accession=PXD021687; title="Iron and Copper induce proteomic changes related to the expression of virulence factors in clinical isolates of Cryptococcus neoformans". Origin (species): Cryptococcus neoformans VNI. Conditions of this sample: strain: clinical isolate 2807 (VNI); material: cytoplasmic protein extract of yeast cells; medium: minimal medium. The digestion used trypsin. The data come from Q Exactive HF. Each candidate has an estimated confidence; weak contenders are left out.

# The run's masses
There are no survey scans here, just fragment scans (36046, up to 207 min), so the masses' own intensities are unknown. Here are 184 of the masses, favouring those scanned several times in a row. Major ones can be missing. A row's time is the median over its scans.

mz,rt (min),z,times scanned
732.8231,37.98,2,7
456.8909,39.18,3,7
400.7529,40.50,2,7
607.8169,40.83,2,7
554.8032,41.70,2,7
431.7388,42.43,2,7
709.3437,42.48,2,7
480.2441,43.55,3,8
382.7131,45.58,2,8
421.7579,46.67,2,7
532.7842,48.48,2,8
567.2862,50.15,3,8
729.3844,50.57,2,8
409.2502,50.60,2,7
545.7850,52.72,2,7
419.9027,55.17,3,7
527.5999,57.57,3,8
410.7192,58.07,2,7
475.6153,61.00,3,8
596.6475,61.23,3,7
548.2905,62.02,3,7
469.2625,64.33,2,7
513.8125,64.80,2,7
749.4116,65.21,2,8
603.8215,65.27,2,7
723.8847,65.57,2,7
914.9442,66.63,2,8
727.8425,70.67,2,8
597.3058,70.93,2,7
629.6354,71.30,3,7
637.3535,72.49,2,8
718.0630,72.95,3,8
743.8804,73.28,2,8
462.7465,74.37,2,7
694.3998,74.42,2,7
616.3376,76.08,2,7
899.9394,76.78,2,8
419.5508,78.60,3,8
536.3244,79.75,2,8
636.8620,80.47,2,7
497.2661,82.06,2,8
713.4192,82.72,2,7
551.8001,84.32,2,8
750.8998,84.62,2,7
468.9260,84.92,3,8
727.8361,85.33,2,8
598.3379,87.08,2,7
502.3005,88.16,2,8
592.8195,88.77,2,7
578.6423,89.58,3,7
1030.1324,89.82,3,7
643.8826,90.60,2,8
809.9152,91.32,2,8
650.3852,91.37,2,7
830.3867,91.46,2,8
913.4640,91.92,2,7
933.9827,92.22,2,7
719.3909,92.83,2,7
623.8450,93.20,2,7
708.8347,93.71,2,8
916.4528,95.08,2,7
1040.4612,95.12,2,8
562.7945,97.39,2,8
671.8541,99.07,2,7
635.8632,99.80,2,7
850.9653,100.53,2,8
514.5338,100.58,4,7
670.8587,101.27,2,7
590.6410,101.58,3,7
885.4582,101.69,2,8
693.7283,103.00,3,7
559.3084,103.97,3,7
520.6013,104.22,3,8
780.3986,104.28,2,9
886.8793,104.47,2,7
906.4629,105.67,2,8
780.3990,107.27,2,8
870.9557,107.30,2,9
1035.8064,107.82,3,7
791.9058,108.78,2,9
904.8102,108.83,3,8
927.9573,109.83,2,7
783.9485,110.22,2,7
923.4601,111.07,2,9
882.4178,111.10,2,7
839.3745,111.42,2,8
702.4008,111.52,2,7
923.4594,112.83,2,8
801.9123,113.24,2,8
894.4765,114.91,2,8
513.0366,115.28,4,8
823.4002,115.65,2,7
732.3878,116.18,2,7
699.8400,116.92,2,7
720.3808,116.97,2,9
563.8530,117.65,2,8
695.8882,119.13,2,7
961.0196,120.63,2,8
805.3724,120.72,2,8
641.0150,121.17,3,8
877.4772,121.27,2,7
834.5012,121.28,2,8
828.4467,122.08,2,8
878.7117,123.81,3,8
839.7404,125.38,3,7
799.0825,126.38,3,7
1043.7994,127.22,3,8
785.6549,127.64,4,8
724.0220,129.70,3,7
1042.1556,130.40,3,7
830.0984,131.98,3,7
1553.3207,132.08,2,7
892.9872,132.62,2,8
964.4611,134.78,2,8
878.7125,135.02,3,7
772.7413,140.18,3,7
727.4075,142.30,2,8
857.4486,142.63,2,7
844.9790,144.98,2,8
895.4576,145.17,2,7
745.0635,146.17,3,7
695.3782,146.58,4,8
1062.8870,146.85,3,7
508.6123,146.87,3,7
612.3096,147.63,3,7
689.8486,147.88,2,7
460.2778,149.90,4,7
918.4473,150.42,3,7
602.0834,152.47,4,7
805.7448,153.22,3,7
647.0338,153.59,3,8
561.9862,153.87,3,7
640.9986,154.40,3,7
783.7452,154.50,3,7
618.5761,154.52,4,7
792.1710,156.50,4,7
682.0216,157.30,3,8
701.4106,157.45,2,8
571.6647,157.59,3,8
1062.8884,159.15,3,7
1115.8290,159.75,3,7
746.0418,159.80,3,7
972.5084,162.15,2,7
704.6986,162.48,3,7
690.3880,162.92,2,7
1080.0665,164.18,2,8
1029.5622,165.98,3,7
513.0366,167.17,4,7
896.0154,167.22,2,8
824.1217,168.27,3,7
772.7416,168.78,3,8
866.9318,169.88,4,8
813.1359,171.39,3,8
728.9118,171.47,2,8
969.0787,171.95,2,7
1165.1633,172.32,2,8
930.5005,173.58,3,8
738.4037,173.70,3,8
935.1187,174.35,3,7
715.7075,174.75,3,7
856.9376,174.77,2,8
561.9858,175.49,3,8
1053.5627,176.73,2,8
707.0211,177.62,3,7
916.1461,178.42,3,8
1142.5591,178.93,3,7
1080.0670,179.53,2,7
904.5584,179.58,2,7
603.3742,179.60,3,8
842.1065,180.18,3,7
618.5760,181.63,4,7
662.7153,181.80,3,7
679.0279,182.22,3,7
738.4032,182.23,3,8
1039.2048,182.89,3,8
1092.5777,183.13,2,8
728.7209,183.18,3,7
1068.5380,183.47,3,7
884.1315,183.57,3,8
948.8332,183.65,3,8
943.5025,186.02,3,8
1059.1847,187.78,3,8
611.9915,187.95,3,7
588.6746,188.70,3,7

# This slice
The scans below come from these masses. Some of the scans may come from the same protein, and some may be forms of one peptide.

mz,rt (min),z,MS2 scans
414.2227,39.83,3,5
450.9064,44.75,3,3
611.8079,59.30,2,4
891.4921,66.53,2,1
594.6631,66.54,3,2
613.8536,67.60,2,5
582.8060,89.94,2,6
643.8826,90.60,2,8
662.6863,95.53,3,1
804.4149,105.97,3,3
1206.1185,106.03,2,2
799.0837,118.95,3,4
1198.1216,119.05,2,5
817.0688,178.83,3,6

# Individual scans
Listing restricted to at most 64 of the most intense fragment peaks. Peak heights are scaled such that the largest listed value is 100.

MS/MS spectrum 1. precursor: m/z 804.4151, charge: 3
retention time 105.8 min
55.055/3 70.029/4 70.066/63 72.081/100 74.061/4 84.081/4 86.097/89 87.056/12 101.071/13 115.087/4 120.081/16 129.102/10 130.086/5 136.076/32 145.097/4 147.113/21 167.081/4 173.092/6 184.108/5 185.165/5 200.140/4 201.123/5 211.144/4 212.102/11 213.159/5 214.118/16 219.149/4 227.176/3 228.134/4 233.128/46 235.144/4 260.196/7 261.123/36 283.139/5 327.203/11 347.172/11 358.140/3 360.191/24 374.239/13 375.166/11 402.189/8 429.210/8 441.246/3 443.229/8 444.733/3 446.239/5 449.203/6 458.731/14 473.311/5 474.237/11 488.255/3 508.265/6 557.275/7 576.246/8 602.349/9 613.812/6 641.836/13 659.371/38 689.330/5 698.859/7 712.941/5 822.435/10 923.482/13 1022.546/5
Annotated peaks:
mz,ion
147.11,y1 +K
74.06,y1++
260.20,y2 +L
374.24,y3 +N
473.31,y4 +V
602.35,y5 +E
659.37,y6 +G
822.44,y7 +Y
923.48,y8 +T
1022.55,y9 +V
641.84,y11++ +PY
698.86,y12++ +N
173.09,b2 +AT
429.21,b4 +QQ
576.25,b5 +M(+15.99)
689.33,b6 +L
129.10,y1-H2O
130.09,y1-NH3
283.14,b3-H2O
145.10,a2
184.11,int. NP-CO
185.17,int. LV-CO
200.14,int. LN-CO
201.12,int. VT
212.10,int. NP
213.16,int. LV
214.12,int. VN
228.13,int. LN
233.13,int. PY-CO
261.12,int. PY
327.20,int. NLV
360.19,int. PYV
375.17,int. NPY
441.25,int. NLVN
449.20,int. YGEV
474.24,int. VNPY
488.26,int. M(+15.99)LNL
70.07,immonium P
72.08,immonium V
84.08,immonium K-NH3
86.10,immonium L/I
87.06,immonium N
101.07,immonium Q
136.08,immonium Y
Best candidate: ATQQM(+15.99)LNLVNPYVTYGEVNLK
Probability: 99%
From: Large subunit ribosomal protein L7e (CNAG_00656, J9VM66)

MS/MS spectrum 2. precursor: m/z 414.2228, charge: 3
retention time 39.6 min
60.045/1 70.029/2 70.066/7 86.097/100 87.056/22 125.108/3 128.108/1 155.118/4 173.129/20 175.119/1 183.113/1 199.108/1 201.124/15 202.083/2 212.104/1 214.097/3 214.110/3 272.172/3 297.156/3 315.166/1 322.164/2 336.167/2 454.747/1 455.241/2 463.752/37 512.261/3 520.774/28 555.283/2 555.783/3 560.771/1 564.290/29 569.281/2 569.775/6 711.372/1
Annotated peaks:
mz,ion
175.12,y1 +R
272.17,y2 +P
463.75,y8++
520.77,y9++ +N
564.29,y10++ +S
201.12,b2 +LS
315.17,b3 +N
711.37,y6-NH3
454.75,y8-H2O++
455.24,y8-NH3++
512.26,y9-NH3++
555.28,y10-H2O++
183.11,b2-H2O
297.16,b3-H2O
173.13,a2
199.11,int. PT
202.08,int. SN
212.10,int. NP
60.05,immonium S
70.07,immonium P
86.10,immonium L/I
87.06,immonium N
555.78,y10-H2O++ isotope
Best candidate: LSNPTGGWRPR
Probability: 99%
From: Large subunit ribosomal protein L7e (CNAG_00656, J9VM66)

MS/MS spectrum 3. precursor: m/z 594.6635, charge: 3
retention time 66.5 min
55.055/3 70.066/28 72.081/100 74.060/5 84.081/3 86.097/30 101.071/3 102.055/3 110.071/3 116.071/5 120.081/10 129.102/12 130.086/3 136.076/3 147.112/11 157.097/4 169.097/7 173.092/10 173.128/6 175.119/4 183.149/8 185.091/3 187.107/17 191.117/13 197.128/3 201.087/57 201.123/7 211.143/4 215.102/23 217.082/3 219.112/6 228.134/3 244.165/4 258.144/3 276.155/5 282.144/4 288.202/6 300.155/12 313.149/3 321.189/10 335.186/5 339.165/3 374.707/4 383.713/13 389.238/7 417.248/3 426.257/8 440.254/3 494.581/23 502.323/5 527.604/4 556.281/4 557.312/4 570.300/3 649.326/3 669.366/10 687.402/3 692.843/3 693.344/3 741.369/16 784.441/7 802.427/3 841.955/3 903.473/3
Annotated peaks:
mz,ion
147.11,y1 +K
74.06,y1++
276.16,y2 +E
389.24,y3 +I
502.32,y4 +I
687.40,y6 +NA
802.43,y7 +D
903.47,y8 +T
557.31,y10++ +PI
784.44,y14++
841.96,y15++ +D
215.10,b2 +VD
556.28,b5 +GQR
669.37,b6 +I
335.19,b6++
383.71,b7++ +P
440.25,b8++ +I
129.10,y1-H2O
130.09,y1-NH3
258.14,y2-H2O
374.71,b7-H2O++
187.11,a2
183.15,int. IP-CO
211.14,int. IP
217.08,int. TD
70.07,immonium P
72.08,immonium V
84.08,immonium K-NH3
86.10,immonium L/I
101.07,immonium Q
102.06,immonium E
Best candidate: VDGQRIPITDNAIIEK
Probability: 99%
From: Large subunit ribosomal protein L7e (CNAG_00656, J9VM66)

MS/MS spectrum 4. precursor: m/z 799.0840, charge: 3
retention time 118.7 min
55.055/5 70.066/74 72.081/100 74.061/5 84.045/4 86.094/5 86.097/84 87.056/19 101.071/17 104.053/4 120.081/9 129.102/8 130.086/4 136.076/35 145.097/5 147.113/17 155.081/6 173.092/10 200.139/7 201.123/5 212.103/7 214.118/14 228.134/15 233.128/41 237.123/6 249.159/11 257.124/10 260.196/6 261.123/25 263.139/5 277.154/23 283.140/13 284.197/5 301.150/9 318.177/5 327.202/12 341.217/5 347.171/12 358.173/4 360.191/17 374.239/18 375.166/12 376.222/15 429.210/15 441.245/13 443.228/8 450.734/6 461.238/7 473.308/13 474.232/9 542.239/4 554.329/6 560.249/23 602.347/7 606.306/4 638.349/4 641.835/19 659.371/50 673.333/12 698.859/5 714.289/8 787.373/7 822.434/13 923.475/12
Against scan 1, this peptide measures about 15.99 Da lighter. Shared peaks include that scan's y3, y4, y5, y6, y7, y8, y11++ and y12++. Moved by the same mass: that scan's b5 to 560.25, b6 to 673.33.
Annotated peaks:
mz,ion
147.11,y1 +K
74.06,y1++
260.20,y2 +L
374.24,y3 +N
473.31,y4 +V
602.35,y5 +E
659.37,y6 +G
822.43,y7 +Y
923.48,y8 +T
641.84,y11++ +PYV
698.86,y12++ +N
173.09,b2 +AT
301.15,b3 +Q
429.21,b4 +Q
560.25,b5 +M
673.33,b6 +L
787.37,b7 +N
129.10,y1-H2O
130.09,y1-NH3
155.08,b2-H2O
283.14,b3-H2O
542.24,b5-H2O
145.10,a2
200.14,int. LN-CO
201.12,int. VT
212.10,int. NP
214.12,int. VN
228.13,int. LN
233.13,int. PY-CO
257.12,int. QQ
261.12,int. PY
263.14,int. YV
327.20,int. NLV
341.22,int. LNL
358.17,int. TQQ
360.19,int. PYV
375.17,int. NPY
441.25,int. NLVN
461.24,int. PYVT
474.23,int. VNPY
70.07,immonium P
72.08,immonium V
84.05,immonium E-H2O
86.10,immonium L/I
87.06,immonium N
101.07,immonium Q
104.05,immonium M
136.08,immonium Y
Best candidate: ATQQMLNLVNPYVTYGEVNLK
Probability: 99%
From: Large subunit ribosomal protein L7e (CNAG_00656, J9VM66)

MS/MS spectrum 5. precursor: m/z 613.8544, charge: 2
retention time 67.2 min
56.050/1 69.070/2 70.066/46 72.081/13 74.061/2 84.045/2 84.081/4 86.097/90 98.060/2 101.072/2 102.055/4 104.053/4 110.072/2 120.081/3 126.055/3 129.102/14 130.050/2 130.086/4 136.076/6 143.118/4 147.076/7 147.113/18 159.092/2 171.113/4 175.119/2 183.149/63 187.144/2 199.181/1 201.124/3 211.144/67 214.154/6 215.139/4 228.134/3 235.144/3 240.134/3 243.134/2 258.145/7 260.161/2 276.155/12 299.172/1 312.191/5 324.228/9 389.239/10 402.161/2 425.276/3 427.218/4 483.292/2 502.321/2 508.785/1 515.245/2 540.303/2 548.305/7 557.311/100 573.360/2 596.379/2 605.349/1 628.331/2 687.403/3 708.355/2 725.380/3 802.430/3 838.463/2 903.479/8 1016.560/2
Against scan 3, this peptide measures about 555.27 Da lighter. Shared peaks include that scan's y1, y2, y3, y4, y6, y7, y8 and y10++.
Annotated peaks:
mz,ion
147.11,y1 +K
276.16,y2 +E
389.24,y3 +I
502.32,y4 +I
573.36,y5 +A
687.40,y6 +N
802.43,y7 +D
903.48,y8 +T
1016.56,y9 +I
508.79,y9++
557.31,y10++ +P
211.14,b2 +IP
324.23,b3 +I
425.28,b4 +T
540.30,b5 +D
725.38,b7 +NA
838.46,b8 +I
129.10,y1-H2O
130.09,y1-NH3
258.15,y2-H2O
548.31,y10-H2O++
708.36,b7-NH3
183.15,a2
187.14,int. IT-CO
215.14,int. IT
243.13,int. IE
299.17,int. NAI
312.19,int. PIT
402.16,int. TDNA
427.22,int. PITD
70.07,immonium P
74.06,immonium T
84.05,immonium E-H2O
84.08,immonium K-NH3
86.10,immonium L/I
102.06,immonium E
Best candidate: IPITDNAIIEK
Probability: 99%
From: Large subunit ribosomal protein L7e (CNAG_00656, J9VM66)

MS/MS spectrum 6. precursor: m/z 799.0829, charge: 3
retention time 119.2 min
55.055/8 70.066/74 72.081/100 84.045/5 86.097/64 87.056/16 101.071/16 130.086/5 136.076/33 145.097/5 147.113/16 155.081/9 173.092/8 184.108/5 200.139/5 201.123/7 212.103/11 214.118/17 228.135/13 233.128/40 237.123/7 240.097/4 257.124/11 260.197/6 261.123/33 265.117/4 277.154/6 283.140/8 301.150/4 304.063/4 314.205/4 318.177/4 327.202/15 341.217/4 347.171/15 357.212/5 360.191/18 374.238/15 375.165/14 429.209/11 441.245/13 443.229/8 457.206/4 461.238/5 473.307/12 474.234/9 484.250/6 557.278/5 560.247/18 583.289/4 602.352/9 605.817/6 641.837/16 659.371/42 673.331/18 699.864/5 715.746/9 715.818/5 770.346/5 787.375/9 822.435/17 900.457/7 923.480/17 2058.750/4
The same precursor as scan 4. The peaks in common include scan 4's y2, y3, y4, y5, y6, y7, y8 and y11++.
Annotated peaks:
mz,ion
147.11,y1 +K
260.20,y2 +L
374.24,y3 +N
473.31,y4 +V
602.35,y5 +E
659.37,y6 +G
822.44,y7 +Y
923.48,y8 +T
641.84,y11++ +PYV
173.09,b2 +AT
301.15,b3 +Q
429.21,b4 +Q
560.25,b5 +M
673.33,b6 +L
787.38,b7 +N
900.46,b8 +L
130.09,y1-NH3
357.21,y3-NH3
155.08,b2-H2O
283.14,b3-H2O
770.35,b7-NH3
145.10,a2
184.11,int. NP-CO
200.14,int. LN-CO
201.12,int. VT
212.10,int. NP
214.12,int. VN
228.14,int. LN
233.13,int. PY-CO
237.12,int. TY-CO
257.12,int. QQ
261.12,int. PY
265.12,int. TY
327.20,int. NLV
341.22,int. LNL
360.19,int. PYV
375.17,int. NPY
441.25,int. NLVN
461.24,int. PYVT
474.23,int. VNPY
70.07,immonium P
72.08,immonium V
84.05,immonium E-H2O
86.10,immonium L/I
87.06,immonium N
101.07,immonium Q
136.08,immonium Y
Best candidate: ATQQMLNLVNPYVTYGEVNLK
Probability: 99%
From: Large subunit ribosomal protein L7e (CNAG_00656, J9VM66)

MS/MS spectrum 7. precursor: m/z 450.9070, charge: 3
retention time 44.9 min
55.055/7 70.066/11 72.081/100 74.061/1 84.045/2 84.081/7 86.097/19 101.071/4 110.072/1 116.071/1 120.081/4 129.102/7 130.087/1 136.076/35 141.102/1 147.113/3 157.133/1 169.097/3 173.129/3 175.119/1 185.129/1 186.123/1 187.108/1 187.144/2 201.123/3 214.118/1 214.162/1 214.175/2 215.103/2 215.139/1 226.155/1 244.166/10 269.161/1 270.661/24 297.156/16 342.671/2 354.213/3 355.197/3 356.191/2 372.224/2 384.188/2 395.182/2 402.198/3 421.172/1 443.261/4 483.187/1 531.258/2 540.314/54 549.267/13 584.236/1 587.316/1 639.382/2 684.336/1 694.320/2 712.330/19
Annotated peaks:
mz,ion
147.11,y1 +K
74.06,y1++
244.17,y2 +P
372.22,y3 +Q
443.26,y4 +A
540.31,y5 +P
270.66,y5++
639.38,y6 +V
402.20,b4
549.27,b5 +F
712.33,b6 +Y
129.10,y1-H2O
130.09,y1-NH3
226.16,y2-H2O
354.21,y3-H2O
355.20,y3-NH3
269.16,b3-H2O
384.19,b4-H2O
531.26,b5-H2O
694.32,b6-H2O
684.34,a6
141.10,int. PA-CO
169.10,int. PA
297.16,int. PAQ
421.17,int. TGDF
483.19,int. GDFY
70.07,immonium P
72.08,immonium V
84.05,immonium Q-NH3
84.08,immonium K-NH3
101.07,immonium Q
120.08,immonium F
136.08,immonium Y
Best candidate: KTGDFYVPAQPK
Probability: 98%
From: Large subunit ribosomal protein L7e (CNAG_00656, J9VM66)

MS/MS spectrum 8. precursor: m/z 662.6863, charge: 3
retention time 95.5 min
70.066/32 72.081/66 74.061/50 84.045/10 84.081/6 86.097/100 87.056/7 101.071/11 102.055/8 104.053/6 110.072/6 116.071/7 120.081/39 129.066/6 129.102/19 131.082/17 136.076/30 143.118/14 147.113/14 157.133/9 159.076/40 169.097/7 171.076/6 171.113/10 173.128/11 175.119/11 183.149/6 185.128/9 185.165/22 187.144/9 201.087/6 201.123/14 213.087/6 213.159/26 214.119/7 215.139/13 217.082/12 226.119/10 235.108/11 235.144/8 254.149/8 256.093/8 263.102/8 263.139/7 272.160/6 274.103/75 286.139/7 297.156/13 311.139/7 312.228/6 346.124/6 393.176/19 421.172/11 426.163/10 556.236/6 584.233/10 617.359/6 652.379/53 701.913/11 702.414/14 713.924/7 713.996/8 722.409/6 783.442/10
Annotated peaks:
mz,ion
175.12,y1 +R
652.38,y11++
701.91,y12++ +V
783.44,y13++ +Y
159.08,b2 +TG
274.10,b3 +D
421.17,b4 +F
584.23,b5 +Y
256.09,b3-H2O
74.06,a1
131.08,a2
393.18,a4
556.24,a5
169.10,int. PA
226.12,int. QP
235.11,int. DF-CO
235.14,int. YV-CO
263.10,int. DF
263.14,int. YV
297.16,int. PAQ
311.14,int. FY
426.16,int. DFY
70.07,immonium P
72.08,immonium V
84.05,immonium Q-NH3
84.08,immonium K-NH3
101.07,immonium Q
120.08,immonium F
136.08,immonium Y
702.41,y12++ isotope
Best candidate: TGDFYVPAQPKVYFVVR
Probability: 90%
From: Large subunit ribosomal protein L7e (CNAG_00656, J9VM66)

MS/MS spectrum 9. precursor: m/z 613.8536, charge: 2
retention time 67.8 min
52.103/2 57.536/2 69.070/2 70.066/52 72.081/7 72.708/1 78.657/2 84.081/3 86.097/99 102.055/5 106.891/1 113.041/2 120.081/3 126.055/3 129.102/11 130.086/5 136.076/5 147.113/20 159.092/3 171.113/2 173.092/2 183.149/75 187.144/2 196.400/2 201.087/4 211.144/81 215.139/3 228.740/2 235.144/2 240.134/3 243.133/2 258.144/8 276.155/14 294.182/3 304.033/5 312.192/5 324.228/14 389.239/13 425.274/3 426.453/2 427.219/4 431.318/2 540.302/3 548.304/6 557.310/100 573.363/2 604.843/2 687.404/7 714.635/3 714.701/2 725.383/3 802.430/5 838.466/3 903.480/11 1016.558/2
The same precursor as scan 5. Recurring here: that scan's y2, y3, y5, y6, y7, y8, y9 and y10++.
Annotated peaks:
mz,ion
147.11,y1 +K
276.16,y2 +E
389.24,y3 +I
573.36,y5 +AI
687.40,y6 +N
802.43,y7 +D
903.48,y8 +T
1016.56,y9 +I
557.31,y10++ +P
211.14,b2 +IP
324.23,b3 +I
425.27,b4 +T
540.30,b5 +D
725.38,b7 +NA
838.47,b8 +I
129.10,y1-H2O
130.09,y1-NH3
258.14,y2-H2O
548.30,y10-H2O++
183.15,a2
604.84,precursor-H2O++
187.14,int. IT-CO
215.14,int. IT
243.13,int. IE
294.18,int. PIT-H2O
312.19,int. PIT
427.22,int. PITD
70.07,immonium P
84.08,immonium K-NH3
86.10,immonium L/I
102.06,immonium E
Best candidate: IPITDNAIIEK
Probability: 99%
From: Large subunit ribosomal protein L7e (CNAG_00656, J9VM66)

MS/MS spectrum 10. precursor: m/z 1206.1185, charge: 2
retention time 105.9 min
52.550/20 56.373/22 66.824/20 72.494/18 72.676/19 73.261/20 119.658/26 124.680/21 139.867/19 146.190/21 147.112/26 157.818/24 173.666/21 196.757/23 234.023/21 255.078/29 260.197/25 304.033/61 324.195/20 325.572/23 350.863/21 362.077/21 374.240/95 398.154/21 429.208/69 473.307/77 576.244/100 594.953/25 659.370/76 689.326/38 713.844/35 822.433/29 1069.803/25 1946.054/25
The same neutral mass as scan 1, at another charge and at about the same time. The peaks in common include scan 1's b5, b6, y1, y2, y3, y4, y6 and y7.
Annotated peaks:
mz,ion
147.11,y1 +K
260.20,y2 +L
374.24,y3 +N
473.31,y4 +V
659.37,y6 +GE
822.43,y7 +Y
429.21,b4
576.24,b5 +M(+15.99)
689.33,b6 +L
Best candidate: ATQQM(+15.99)LNLVNPYVTYGEVNLK
Probability: 90%
From: Large subunit ribosomal protein L7e (CNAG_00656, J9VM66)

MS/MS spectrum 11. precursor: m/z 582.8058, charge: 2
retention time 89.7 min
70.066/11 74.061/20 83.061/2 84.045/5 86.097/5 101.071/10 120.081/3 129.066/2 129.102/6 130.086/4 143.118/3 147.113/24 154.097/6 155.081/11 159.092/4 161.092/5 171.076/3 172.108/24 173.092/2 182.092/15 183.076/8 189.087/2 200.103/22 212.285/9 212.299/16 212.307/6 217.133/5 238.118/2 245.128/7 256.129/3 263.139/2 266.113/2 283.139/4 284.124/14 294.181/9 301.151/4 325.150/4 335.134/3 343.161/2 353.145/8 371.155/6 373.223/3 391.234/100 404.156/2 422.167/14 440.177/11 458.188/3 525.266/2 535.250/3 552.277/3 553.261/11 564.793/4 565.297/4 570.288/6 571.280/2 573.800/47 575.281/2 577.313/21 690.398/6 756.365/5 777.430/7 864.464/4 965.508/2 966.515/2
Annotated peaks:
mz,ion
147.11,y1 +K
294.18,y2 +F
391.23,y3 +P
577.31,y4 +W
690.40,y5 +L
777.43,y6 +S
864.46,y7 +S
965.51,y8 +T
200.10,b2 +QA
301.15,b3 +T
129.10,y1-H2O
130.09,y1-NH3
373.22,y3-H2O
182.09,b2-H2O
183.08,b2-NH3
283.14,b3-H2O
284.12,b3-NH3
371.16,b4-NH3
458.19,b5-NH3
570.29,b6-H2O
756.37,b7-H2O
101.07,a1
172.11,a2
573.80,precursor-H2O++
155.08,int. AT-H2O
161.09,int. TS-CO
171.08,int. TS-H2O
173.09,int. AT
189.09,int. TS
217.13,int. PF-CO
245.13,int. PF
70.07,immonium P
74.06,immonium T
84.05,immonium Q-NH3
86.10,immonium L/I
120.08,immonium F
159.09,immonium W
966.52,y8 isotope
Best candidate: QATSSLWPFK
Probability: 99%
From: Large subunit ribosomal protein L7e (CNAG_00656, J9VM66)

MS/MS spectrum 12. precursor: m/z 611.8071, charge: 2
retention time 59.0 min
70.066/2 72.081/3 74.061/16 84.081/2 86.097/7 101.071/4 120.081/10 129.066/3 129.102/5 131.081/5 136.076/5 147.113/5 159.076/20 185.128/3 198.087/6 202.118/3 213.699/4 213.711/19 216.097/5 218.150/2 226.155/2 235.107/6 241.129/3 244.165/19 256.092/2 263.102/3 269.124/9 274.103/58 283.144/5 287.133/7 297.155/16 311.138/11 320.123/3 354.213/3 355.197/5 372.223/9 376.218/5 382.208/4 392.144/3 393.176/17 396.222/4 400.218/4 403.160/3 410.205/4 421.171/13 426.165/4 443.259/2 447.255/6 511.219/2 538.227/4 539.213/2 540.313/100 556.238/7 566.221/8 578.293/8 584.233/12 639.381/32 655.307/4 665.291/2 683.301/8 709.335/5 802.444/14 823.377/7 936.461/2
Compared with scan 7, this peptide measures about 128.10 Da lighter. Shared peaks include scan 7's y1, y2, y3, y4, y5 and y6. Shifted by that mass: that scan's b4 to 274.10 (b3 here), b5 to 421.17 (b4 here), b6 to 584.23 (b5 here).
Annotated peaks:
mz,ion
147.11,y1 +K
244.17,y2 +P
372.22,y3 +Q
443.26,y4 +A
540.31,y5 +P
639.38,y6 +V
802.44,y7 +Y
159.08,b2 +TG
274.10,b3 +D
421.17,b4 +F
584.23,b5 +Y
683.30,b6 +V
129.10,y1-H2O
226.16,y2-H2O
354.21,y3-H2O
355.20,y3-NH3
256.09,b3-H2O
403.16,b4-H2O
566.22,b5-H2O
665.29,b6-H2O
74.06,a1
131.08,a2
393.18,a4
556.24,a5
655.31,a6
235.11,int. DF-CO
263.10,int. DF
283.14,int. FY-CO
297.16,int. PAQ
311.14,int. FY
320.12,int. GDF
396.22,int. VPAQ
410.21,int. FYV
426.17,int. DFY
70.07,immonium P
72.08,immonium V
84.08,immonium K-NH3
101.07,immonium Q
120.08,immonium F
136.08,immonium Y
Best candidate: TGDFYVPAQPK
Probability: 99%
From: Large subunit ribosomal protein L7e (CNAG_00656, J9VM66)
Likely interfering peptide: AGSALNMMASAAK, charge 2, m/z 611.80; its peaks: b2 129.07, b3 216.10, y2 218.15, b4 287.13, y4 376.22, b5 400.22, y5 447.26, y6 578.29, y7 709.34, y8 823.38, y9 936.46

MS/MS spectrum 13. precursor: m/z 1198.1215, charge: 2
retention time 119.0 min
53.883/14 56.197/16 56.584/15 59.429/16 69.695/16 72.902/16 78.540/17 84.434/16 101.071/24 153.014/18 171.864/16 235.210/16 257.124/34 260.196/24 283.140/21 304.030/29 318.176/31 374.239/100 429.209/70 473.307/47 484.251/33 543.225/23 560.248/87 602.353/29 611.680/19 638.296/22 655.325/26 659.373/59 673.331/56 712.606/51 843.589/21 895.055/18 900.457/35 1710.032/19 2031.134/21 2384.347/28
The same neutral mass as scan 6, at another charge and at about the same time. Shared peaks include that scan's b5, b6, b8, y2, y3, y4, y5 and y6.
Annotated peaks:
mz,ion
260.20,y2 +LK
374.24,y3 +N
473.31,y4 +V
602.35,y5 +E
659.37,y6 +G
429.21,b4
560.25,b5 +M
673.33,b6 +L
900.46,b8 +NL
283.14,b3-H2O
543.23,b5-NH3
655.33,b6-H2O
257.12,int. QQ
101.07,immonium Q
Best candidate: ATQQMLNLVNPYVTYGEVNLK
Probability: 90%
From: Large subunit ribosomal protein L7e (CNAG_00656, J9VM66)

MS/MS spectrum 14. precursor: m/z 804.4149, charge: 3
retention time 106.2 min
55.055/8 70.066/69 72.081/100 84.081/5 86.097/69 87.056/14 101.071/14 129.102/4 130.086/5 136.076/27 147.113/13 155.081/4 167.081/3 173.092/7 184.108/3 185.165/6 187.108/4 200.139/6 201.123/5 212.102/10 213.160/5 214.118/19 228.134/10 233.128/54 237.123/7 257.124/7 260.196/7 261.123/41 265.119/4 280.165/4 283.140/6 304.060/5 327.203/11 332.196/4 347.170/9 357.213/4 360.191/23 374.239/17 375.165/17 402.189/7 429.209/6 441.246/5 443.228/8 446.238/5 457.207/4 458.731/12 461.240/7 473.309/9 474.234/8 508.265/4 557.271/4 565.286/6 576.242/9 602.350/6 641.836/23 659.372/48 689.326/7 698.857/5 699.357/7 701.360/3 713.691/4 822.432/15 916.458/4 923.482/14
The same neutral mass as scan 10, in a different charge state and at about the same time. The peaks in common include that scan's b5, b6, y1, y2, y3, y4, y6 and y7.
Annotated peaks:
mz,ion
147.11,y1 +K
260.20,y2 +L
374.24,y3 +N
473.31,y4 +V
602.35,y5 +E
659.37,y6 +G
822.43,y7 +Y
923.48,y8 +T
641.84,y11++ +PYV
698.86,y12++ +N
173.09,b2 +AT
429.21,b4 +QQ
576.24,b5 +M(+15.99)
689.33,b6 +L
916.46,b8 +NL
129.10,y1-H2O
130.09,y1-NH3
357.21,y3-NH3
155.08,b2-H2O
283.14,b3-H2O
184.11,int. NP-CO
185.17,int. LV-CO
200.14,int. LN-CO
201.12,int. VT
212.10,int. NP
213.16,int. LV
214.12,int. VN
228.13,int. LN
233.13,int. PY-CO
237.12,int. TY-CO
257.12,int. QQ
261.12,int. PY
265.12,int. TY
327.20,int. NLV
360.19,int. PYV
375.17,int. NPY
441.25,int. NLVN
461.24,int. PYVT
474.23,int. VNPY
70.07,immonium P
72.08,immonium V
84.08,immonium K-NH3
86.10,immonium L/I
87.06,immonium N
101.07,immonium Q
136.08,immonium Y
699.36,y12++ isotope
Best candidate: ATQQM(+15.99)LNLVNPYVTYGEVNLK
Probability: 99%
From: Large subunit ribosomal protein L7e (CNAG_00656, J9VM66)

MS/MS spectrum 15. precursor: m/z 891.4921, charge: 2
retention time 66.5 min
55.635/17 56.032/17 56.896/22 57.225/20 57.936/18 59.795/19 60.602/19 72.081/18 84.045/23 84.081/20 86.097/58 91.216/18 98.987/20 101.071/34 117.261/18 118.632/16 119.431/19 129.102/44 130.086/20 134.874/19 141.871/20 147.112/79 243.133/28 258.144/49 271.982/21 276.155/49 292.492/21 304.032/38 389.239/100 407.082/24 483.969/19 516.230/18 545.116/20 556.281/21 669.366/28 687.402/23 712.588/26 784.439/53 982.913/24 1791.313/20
The same neutral mass as scan 3, in a different charge state and at about the same time. Shared peaks include that scan's b5, b6, y1, y2, y3, y6 and y14++.
Annotated peaks:
mz,ion
147.11,y1 +K
276.16,y2 +E
389.24,y3 +I
687.40,y6 +NAI
784.44,y14++
556.28,b5
669.37,b6 +I
129.10,y1-H2O
130.09,y1-NH3
258.14,y2-H2O
243.13,int. IE
72.08,immonium V
84.05,immonium E-H2O
84.08,immonium K-NH3
86.10,immonium L/I
101.07,immonium Q
Best candidate: VDGQRIPITDNAIIEK
Probability: 90%
From: Large subunit ribosomal protein L7e (CNAG_00656, J9VM66)

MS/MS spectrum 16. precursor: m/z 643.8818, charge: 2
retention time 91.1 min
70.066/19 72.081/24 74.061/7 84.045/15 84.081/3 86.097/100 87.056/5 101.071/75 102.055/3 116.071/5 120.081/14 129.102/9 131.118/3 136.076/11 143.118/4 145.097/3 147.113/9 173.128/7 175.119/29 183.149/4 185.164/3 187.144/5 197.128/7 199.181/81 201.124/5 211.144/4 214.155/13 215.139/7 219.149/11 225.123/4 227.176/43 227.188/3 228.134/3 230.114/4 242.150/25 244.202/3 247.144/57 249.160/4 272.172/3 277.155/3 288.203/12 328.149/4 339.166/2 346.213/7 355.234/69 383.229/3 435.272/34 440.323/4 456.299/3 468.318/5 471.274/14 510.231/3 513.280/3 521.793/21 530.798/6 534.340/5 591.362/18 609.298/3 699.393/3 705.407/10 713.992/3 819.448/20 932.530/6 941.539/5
Annotated peaks:
mz,ion
175.12,y1 +R
288.20,y2 +I
435.27,y3 +F
534.34,y4 +V
591.36,y5 +G
705.41,y6 +N
819.45,y7 +N
932.53,y8 +I
530.80,y9++ +Q
227.18,b2 +LL
355.23,b3 +Q
468.32,b4 +I
199.18,a2
440.32,a4
214.16,int. LQ-CO
219.15,int. VF-CO
228.13,int. IN
242.15,int. LQ
247.14,int. VF
72.08,immonium V
84.05,immonium Q-NH3
86.10,immonium L/I
87.06,immonium N
101.07,immonium Q
120.08,immonium F
Best candidate: LLQINNGVFIR
Probability: 99%
From: Large subunit ribosomal protein L7e (CNAG_00656, J9VM66)

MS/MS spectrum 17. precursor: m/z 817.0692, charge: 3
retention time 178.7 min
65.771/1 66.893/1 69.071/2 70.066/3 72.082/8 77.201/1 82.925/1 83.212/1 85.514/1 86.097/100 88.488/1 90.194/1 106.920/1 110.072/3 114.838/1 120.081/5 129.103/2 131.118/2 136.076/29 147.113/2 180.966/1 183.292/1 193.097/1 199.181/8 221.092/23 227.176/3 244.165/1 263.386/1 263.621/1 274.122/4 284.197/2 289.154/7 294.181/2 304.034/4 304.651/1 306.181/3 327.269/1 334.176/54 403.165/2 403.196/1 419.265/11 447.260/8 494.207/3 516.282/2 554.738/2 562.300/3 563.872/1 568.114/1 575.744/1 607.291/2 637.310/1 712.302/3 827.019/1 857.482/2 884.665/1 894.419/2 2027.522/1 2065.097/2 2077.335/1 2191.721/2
Annotated peaks:
mz,ion
147.11,y1 +K
294.18,y2 +F
562.30,y5 +GPN
894.42,y8 +ATC(+57.02)
637.31,y11++ +HEI
221.09,b2 +YG
334.18,b3 +I
447.26,b4 +I
607.29,b5 +C(+57.02)
129.10,y1-H2O
193.10,a2
306.18,a3
419.27,a4
199.18,int. II-CO
227.18,int. II
274.12,int. IC(+57.02)
284.20,int. GII
403.17,int. C(+57.02)LE
70.07,immonium P
72.08,immonium V
86.10,immonium L/I
110.07,immonium H
120.08,immonium F
136.08,immonium Y
Best candidate: YGIIC(+57.02)LEDLVHEIATC(+57.02)GPNFK
Probability: 90%
From: Large subunit ribosomal protein L7e (CNAG_00656, J9VM66)

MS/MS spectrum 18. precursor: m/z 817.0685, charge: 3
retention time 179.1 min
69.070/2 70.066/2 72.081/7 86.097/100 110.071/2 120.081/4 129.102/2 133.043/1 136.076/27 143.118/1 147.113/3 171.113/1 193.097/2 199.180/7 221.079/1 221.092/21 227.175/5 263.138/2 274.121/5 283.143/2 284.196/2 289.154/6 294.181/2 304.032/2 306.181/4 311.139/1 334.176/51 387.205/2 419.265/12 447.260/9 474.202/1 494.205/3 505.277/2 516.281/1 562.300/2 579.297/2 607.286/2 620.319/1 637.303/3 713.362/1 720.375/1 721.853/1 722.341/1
The same precursor as scan 17 and at about the same time. The peaks in common include scan 17's b2, b3, b4, b5, y1, y2, y5 and y11++.
Annotated peaks:
mz,ion
147.11,y1 +K
294.18,y2 +F
505.28,y4 +PN
562.30,y5 +G
637.30,y11++
221.09,b2 +YG
334.18,b3 +I
447.26,b4 +I
607.29,b5 +C(+57.02)
720.38,b6 +L
721.85,b12++
129.10,y1-H2O
193.10,a2
306.18,a3
419.27,a4
579.30,a5
143.12,int. GI-CO
171.11,int. GI
199.18,int. II-CO
227.18,int. II
274.12,int. IC(+57.02)
284.20,int. GII
387.21,int. IIC(+57.02)
70.07,immonium P
72.08,immonium V
86.10,immonium L/I
110.07,immonium H
120.08,immonium F
133.04,immonium C(cam)
136.08,immonium Y
Best candidate: YGIIC(+57.02)LEDLVHEIATC(+57.02)GPNFK
Probability: 99%
From: Large subunit ribosomal protein L7e (CNAG_00656, J9VM66)

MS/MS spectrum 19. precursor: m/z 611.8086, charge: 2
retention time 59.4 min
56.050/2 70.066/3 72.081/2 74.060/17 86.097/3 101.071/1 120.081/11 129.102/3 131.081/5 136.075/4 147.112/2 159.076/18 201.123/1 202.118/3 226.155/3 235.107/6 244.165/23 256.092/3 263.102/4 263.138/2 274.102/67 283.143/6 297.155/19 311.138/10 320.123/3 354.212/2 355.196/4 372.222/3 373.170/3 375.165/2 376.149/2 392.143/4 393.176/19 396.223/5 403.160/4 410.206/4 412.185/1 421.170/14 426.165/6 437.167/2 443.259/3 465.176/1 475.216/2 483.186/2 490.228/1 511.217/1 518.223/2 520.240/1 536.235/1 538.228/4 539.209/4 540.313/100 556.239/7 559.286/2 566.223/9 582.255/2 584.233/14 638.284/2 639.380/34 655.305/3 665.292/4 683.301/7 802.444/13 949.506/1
Same precursor as scan 12 and at about the same time. Shared peaks include scan 12's b6, y1, y2, y3, y4, y5, y6 and y7.
Annotated peaks:
mz,ion
147.11,y1 +K
244.17,y2 +P
372.22,y3 +Q
443.26,y4 +A
540.31,y5 +P
639.38,y6 +V
802.44,y7 +Y
949.51,y8 +F
159.08,b2 +TG
274.10,b3 +D
421.17,b4 +F
584.23,b5 +Y
683.30,b6 +V
129.10,y1-H2O
226.16,y2-H2O
354.21,y3-H2O
355.20,y3-NH3
256.09,b3-H2O
403.16,b4-H2O
566.22,b5-H2O
665.29,b6-H2O
74.06,a1
131.08,a2
393.18,a4
556.24,a5
655.31,a6
235.11,int. DF-CO
263.10,int. DF
263.14,int. YV
283.14,int. FY-CO
297.16,int. PAQ
311.14,int. FY
320.12,int. GDF
396.22,int. VPAQ
410.21,int. FYV
426.17,int. DFY
483.19,int. GDFY
70.07,immonium P
72.08,immonium V
101.07,immonium Q
120.08,immonium F
136.08,immonium Y
Best candidate: TGDFYVPAQPK
Probability: 99%
From: Large subunit ribosomal protein L7e (CNAG_00656, J9VM66)

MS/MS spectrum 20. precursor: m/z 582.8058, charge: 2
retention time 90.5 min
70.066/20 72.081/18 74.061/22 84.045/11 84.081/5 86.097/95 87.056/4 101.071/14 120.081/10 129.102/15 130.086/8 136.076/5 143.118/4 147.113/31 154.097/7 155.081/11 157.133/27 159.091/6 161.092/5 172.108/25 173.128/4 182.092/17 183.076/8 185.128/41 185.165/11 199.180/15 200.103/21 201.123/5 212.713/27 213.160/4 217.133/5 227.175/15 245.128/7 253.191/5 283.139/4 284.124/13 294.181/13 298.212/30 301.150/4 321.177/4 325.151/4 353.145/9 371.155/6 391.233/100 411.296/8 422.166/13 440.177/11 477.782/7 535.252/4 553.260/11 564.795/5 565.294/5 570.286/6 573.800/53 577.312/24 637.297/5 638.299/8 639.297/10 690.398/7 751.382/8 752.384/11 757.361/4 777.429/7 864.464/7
The same precursor as scan 11. Recurring here: scan 11's b3, y1, y2, y3, y4, y5, y6 and y7.
Annotated peaks:
mz,ion
147.11,y1 +K
294.18,y2 +F
391.23,y3 +P
577.31,y4 +W
690.40,y5 +L
777.43,y6 +S
864.46,y7 +S
200.10,b2 +QA
301.15,b3 +T
129.10,y1-H2O
130.09,y1-NH3
182.09,b2-H2O
183.08,b2-NH3
283.14,b3-H2O
284.12,b3-NH3
371.16,b4-NH3
570.29,b6-H2O
101.07,a1
172.11,a2
573.80,precursor-H2O++
173.13,int. SL-CO
201.12,int. SL
217.13,int. PF-CO
245.13,int. PF
70.07,immonium P
74.06,immonium T
84.05,immonium Q-NH3
84.08,immonium K-NH3
86.10,immonium L/I
120.08,immonium F
159.09,immonium W
Best candidate: QATSSLWPFK
Probability: 99%
From: Large subunit ribosomal protein L7e (CNAG_00656, J9VM66)

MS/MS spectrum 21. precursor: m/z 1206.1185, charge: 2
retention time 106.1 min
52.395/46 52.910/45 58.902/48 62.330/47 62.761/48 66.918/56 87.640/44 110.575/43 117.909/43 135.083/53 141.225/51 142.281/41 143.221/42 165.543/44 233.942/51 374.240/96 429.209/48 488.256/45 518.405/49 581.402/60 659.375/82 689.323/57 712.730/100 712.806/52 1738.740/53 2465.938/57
The same precursor as scan 10 and at about the same time. The peaks in common include scan 10's b4, b6, y3 and y6.
Annotated peaks:
mz,ion
374.24,y3 +NLK
659.38,y6 +GEV
429.21,b4
689.32,b6 +M(+15.99)L
488.26,int. M(+15.99)LNL
Best candidate: ATQQM(+15.99)LNLVNPYVTYGEVNLK
Probability: 60%
Lower-ranked matches: something unlisted, probability 40%
From: Large subunit ribosomal protein L7e (CNAG_00656, J9VM66), if the peptide is right

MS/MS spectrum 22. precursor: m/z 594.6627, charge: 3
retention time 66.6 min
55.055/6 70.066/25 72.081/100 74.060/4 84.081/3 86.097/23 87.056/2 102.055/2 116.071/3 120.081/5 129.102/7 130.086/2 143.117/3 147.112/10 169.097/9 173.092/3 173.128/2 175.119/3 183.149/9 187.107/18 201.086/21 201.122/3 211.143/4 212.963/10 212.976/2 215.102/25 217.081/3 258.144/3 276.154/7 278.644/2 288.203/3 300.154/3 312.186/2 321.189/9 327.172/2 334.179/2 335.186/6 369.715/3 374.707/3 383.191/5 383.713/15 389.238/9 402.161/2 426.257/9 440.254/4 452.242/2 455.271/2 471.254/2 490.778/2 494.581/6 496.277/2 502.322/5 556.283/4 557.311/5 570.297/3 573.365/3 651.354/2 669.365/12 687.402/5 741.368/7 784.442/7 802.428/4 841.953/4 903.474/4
The same precursor as scan 3 and at about the same time. Recurring here: scan 3's y3, y4, y6, y7, y8, y10++, y14++ and y15++.
Annotated peaks:
mz,ion
147.11,y1 +K
74.06,y1++
276.15,y2 +E
389.24,y3 +I
502.32,y4 +I
687.40,y6 +NA
802.43,y7 +D
903.47,y8 +T
452.24,y8++
557.31,y10++ +PI
784.44,y14++
841.95,y15++ +D
215.10,b2 +VD
556.28,b5 +GQR
278.64,b5++
669.37,b6 +I
335.19,b6++
383.71,b7++ +P
440.25,b8++ +I
490.78,b9++ +T
129.10,y1-H2O
130.09,y1-NH3
258.14,y2-H2O
651.35,b6-H2O
374.71,b7-H2O++
187.11,a2
183.15,int. IP-CO
211.14,int. IP
217.08,int. TD
402.16,int. TDNA
455.27,int. GQRI
70.07,immonium P
72.08,immonium V
84.08,immonium K-NH3
86.10,immonium L/I
87.06,immonium N
102.06,immonium E
Best candidate: VDGQRIPITDNAIIEK
Probability: 99%
From: Large subunit ribosomal protein L7e (CNAG_00656, J9VM66)

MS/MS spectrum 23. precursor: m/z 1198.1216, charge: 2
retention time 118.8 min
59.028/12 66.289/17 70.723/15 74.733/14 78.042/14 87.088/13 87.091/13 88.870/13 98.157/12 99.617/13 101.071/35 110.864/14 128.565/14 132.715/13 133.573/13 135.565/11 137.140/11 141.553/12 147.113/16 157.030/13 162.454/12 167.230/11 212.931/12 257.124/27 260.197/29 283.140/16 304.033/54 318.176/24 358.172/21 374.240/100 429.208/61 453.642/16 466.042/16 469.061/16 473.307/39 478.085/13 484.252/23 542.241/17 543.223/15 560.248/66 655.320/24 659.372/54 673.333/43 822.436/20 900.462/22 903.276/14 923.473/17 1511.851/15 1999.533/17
Same precursor as scan 13 and at about the same time. Recurring here: scan 13's b4, b5, b6, b8, y2, y3, y4 and y6.
Annotated peaks:
mz,ion
147.11,y1 +K
260.20,y2 +L
374.24,y3 +N
473.31,y4 +V
659.37,y6 +GE
822.44,y7 +Y
923.47,y8 +T
429.21,b4
560.25,b5 +M
673.33,b6 +L
900.46,b8 +NL
283.14,b3-H2O
542.24,b5-H2O
543.22,b5-NH3
655.32,b6-H2O
257.12,int. QQ
358.17,int. TQQ
101.07,immonium Q
Best candidate: ATQQMLNLVNPYVTYGEVNLK
Probability: 99%
From: Large subunit ribosomal protein L7e (CNAG_00656, J9VM66)

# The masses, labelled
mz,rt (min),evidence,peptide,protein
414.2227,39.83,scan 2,LSNPTGGWRPR,Large subunit ribosomal protein L7e (J9VM66)
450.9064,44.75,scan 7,KTGDFYVPAQPK,Large subunit ribosomal protein L7e (J9VM66)
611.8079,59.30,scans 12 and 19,TGDFYVPAQPK,Large subunit ribosomal protein L7e (J9VM66)
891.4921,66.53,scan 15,VDGQRIPITDNAIIEK,Large subunit ribosomal protein L7e (J9VM66)
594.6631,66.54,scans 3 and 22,VDGQRIPITDNAIIEK,Large subunit ribosomal protein L7e (J9VM66)
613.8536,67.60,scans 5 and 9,IPITDNAIIEK,Large subunit ribosomal protein L7e (J9VM66)
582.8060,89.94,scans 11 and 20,QATSSLWPFK,Large subunit ribosomal protein L7e (J9VM66)
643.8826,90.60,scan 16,LLQINNGVFIR,Large subunit ribosomal protein L7e (J9VM66)
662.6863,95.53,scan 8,TGDFYVPAQPKVYFVVR,Large subunit ribosomal protein L7e (J9VM66)
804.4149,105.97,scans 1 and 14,ATQQM(+15.99)LNLVNPYVTYGEVNLK,Large subunit ribosomal protein L7e (J9VM66)
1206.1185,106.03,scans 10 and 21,ATQQM(+15.99)LNLVNPYVTYGEVNLK,Large subunit ribosomal protein L7e (J9VM66)
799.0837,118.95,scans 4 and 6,ATQQMLNLVNPYVTYGEVNLK,Large subunit ribosomal protein L7e (J9VM66)
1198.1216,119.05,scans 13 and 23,ATQQMLNLVNPYVTYGEVNLK,Large subunit ribosomal protein L7e (J9VM66)
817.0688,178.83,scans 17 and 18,YGIIC(+57.02)LEDLVHEIATC(+57.02)GPNFK,Large subunit ribosomal protein L7e (J9VM66)

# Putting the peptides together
- Scans 1, 2, 3, 4, 5, 6, 7, 8, 9, 10, 11, 12, 13, 14, 15, 16, 17, 18, 19, 20, 22 and 23: 10 peptides of Large subunit ribosomal protein L7e (CNAG_00656, J9VM66). These scans cover residues 78-95, 115-125, 129-149, 163-178 and 183-224 of its 250 residues. Scan 21 may belong here too.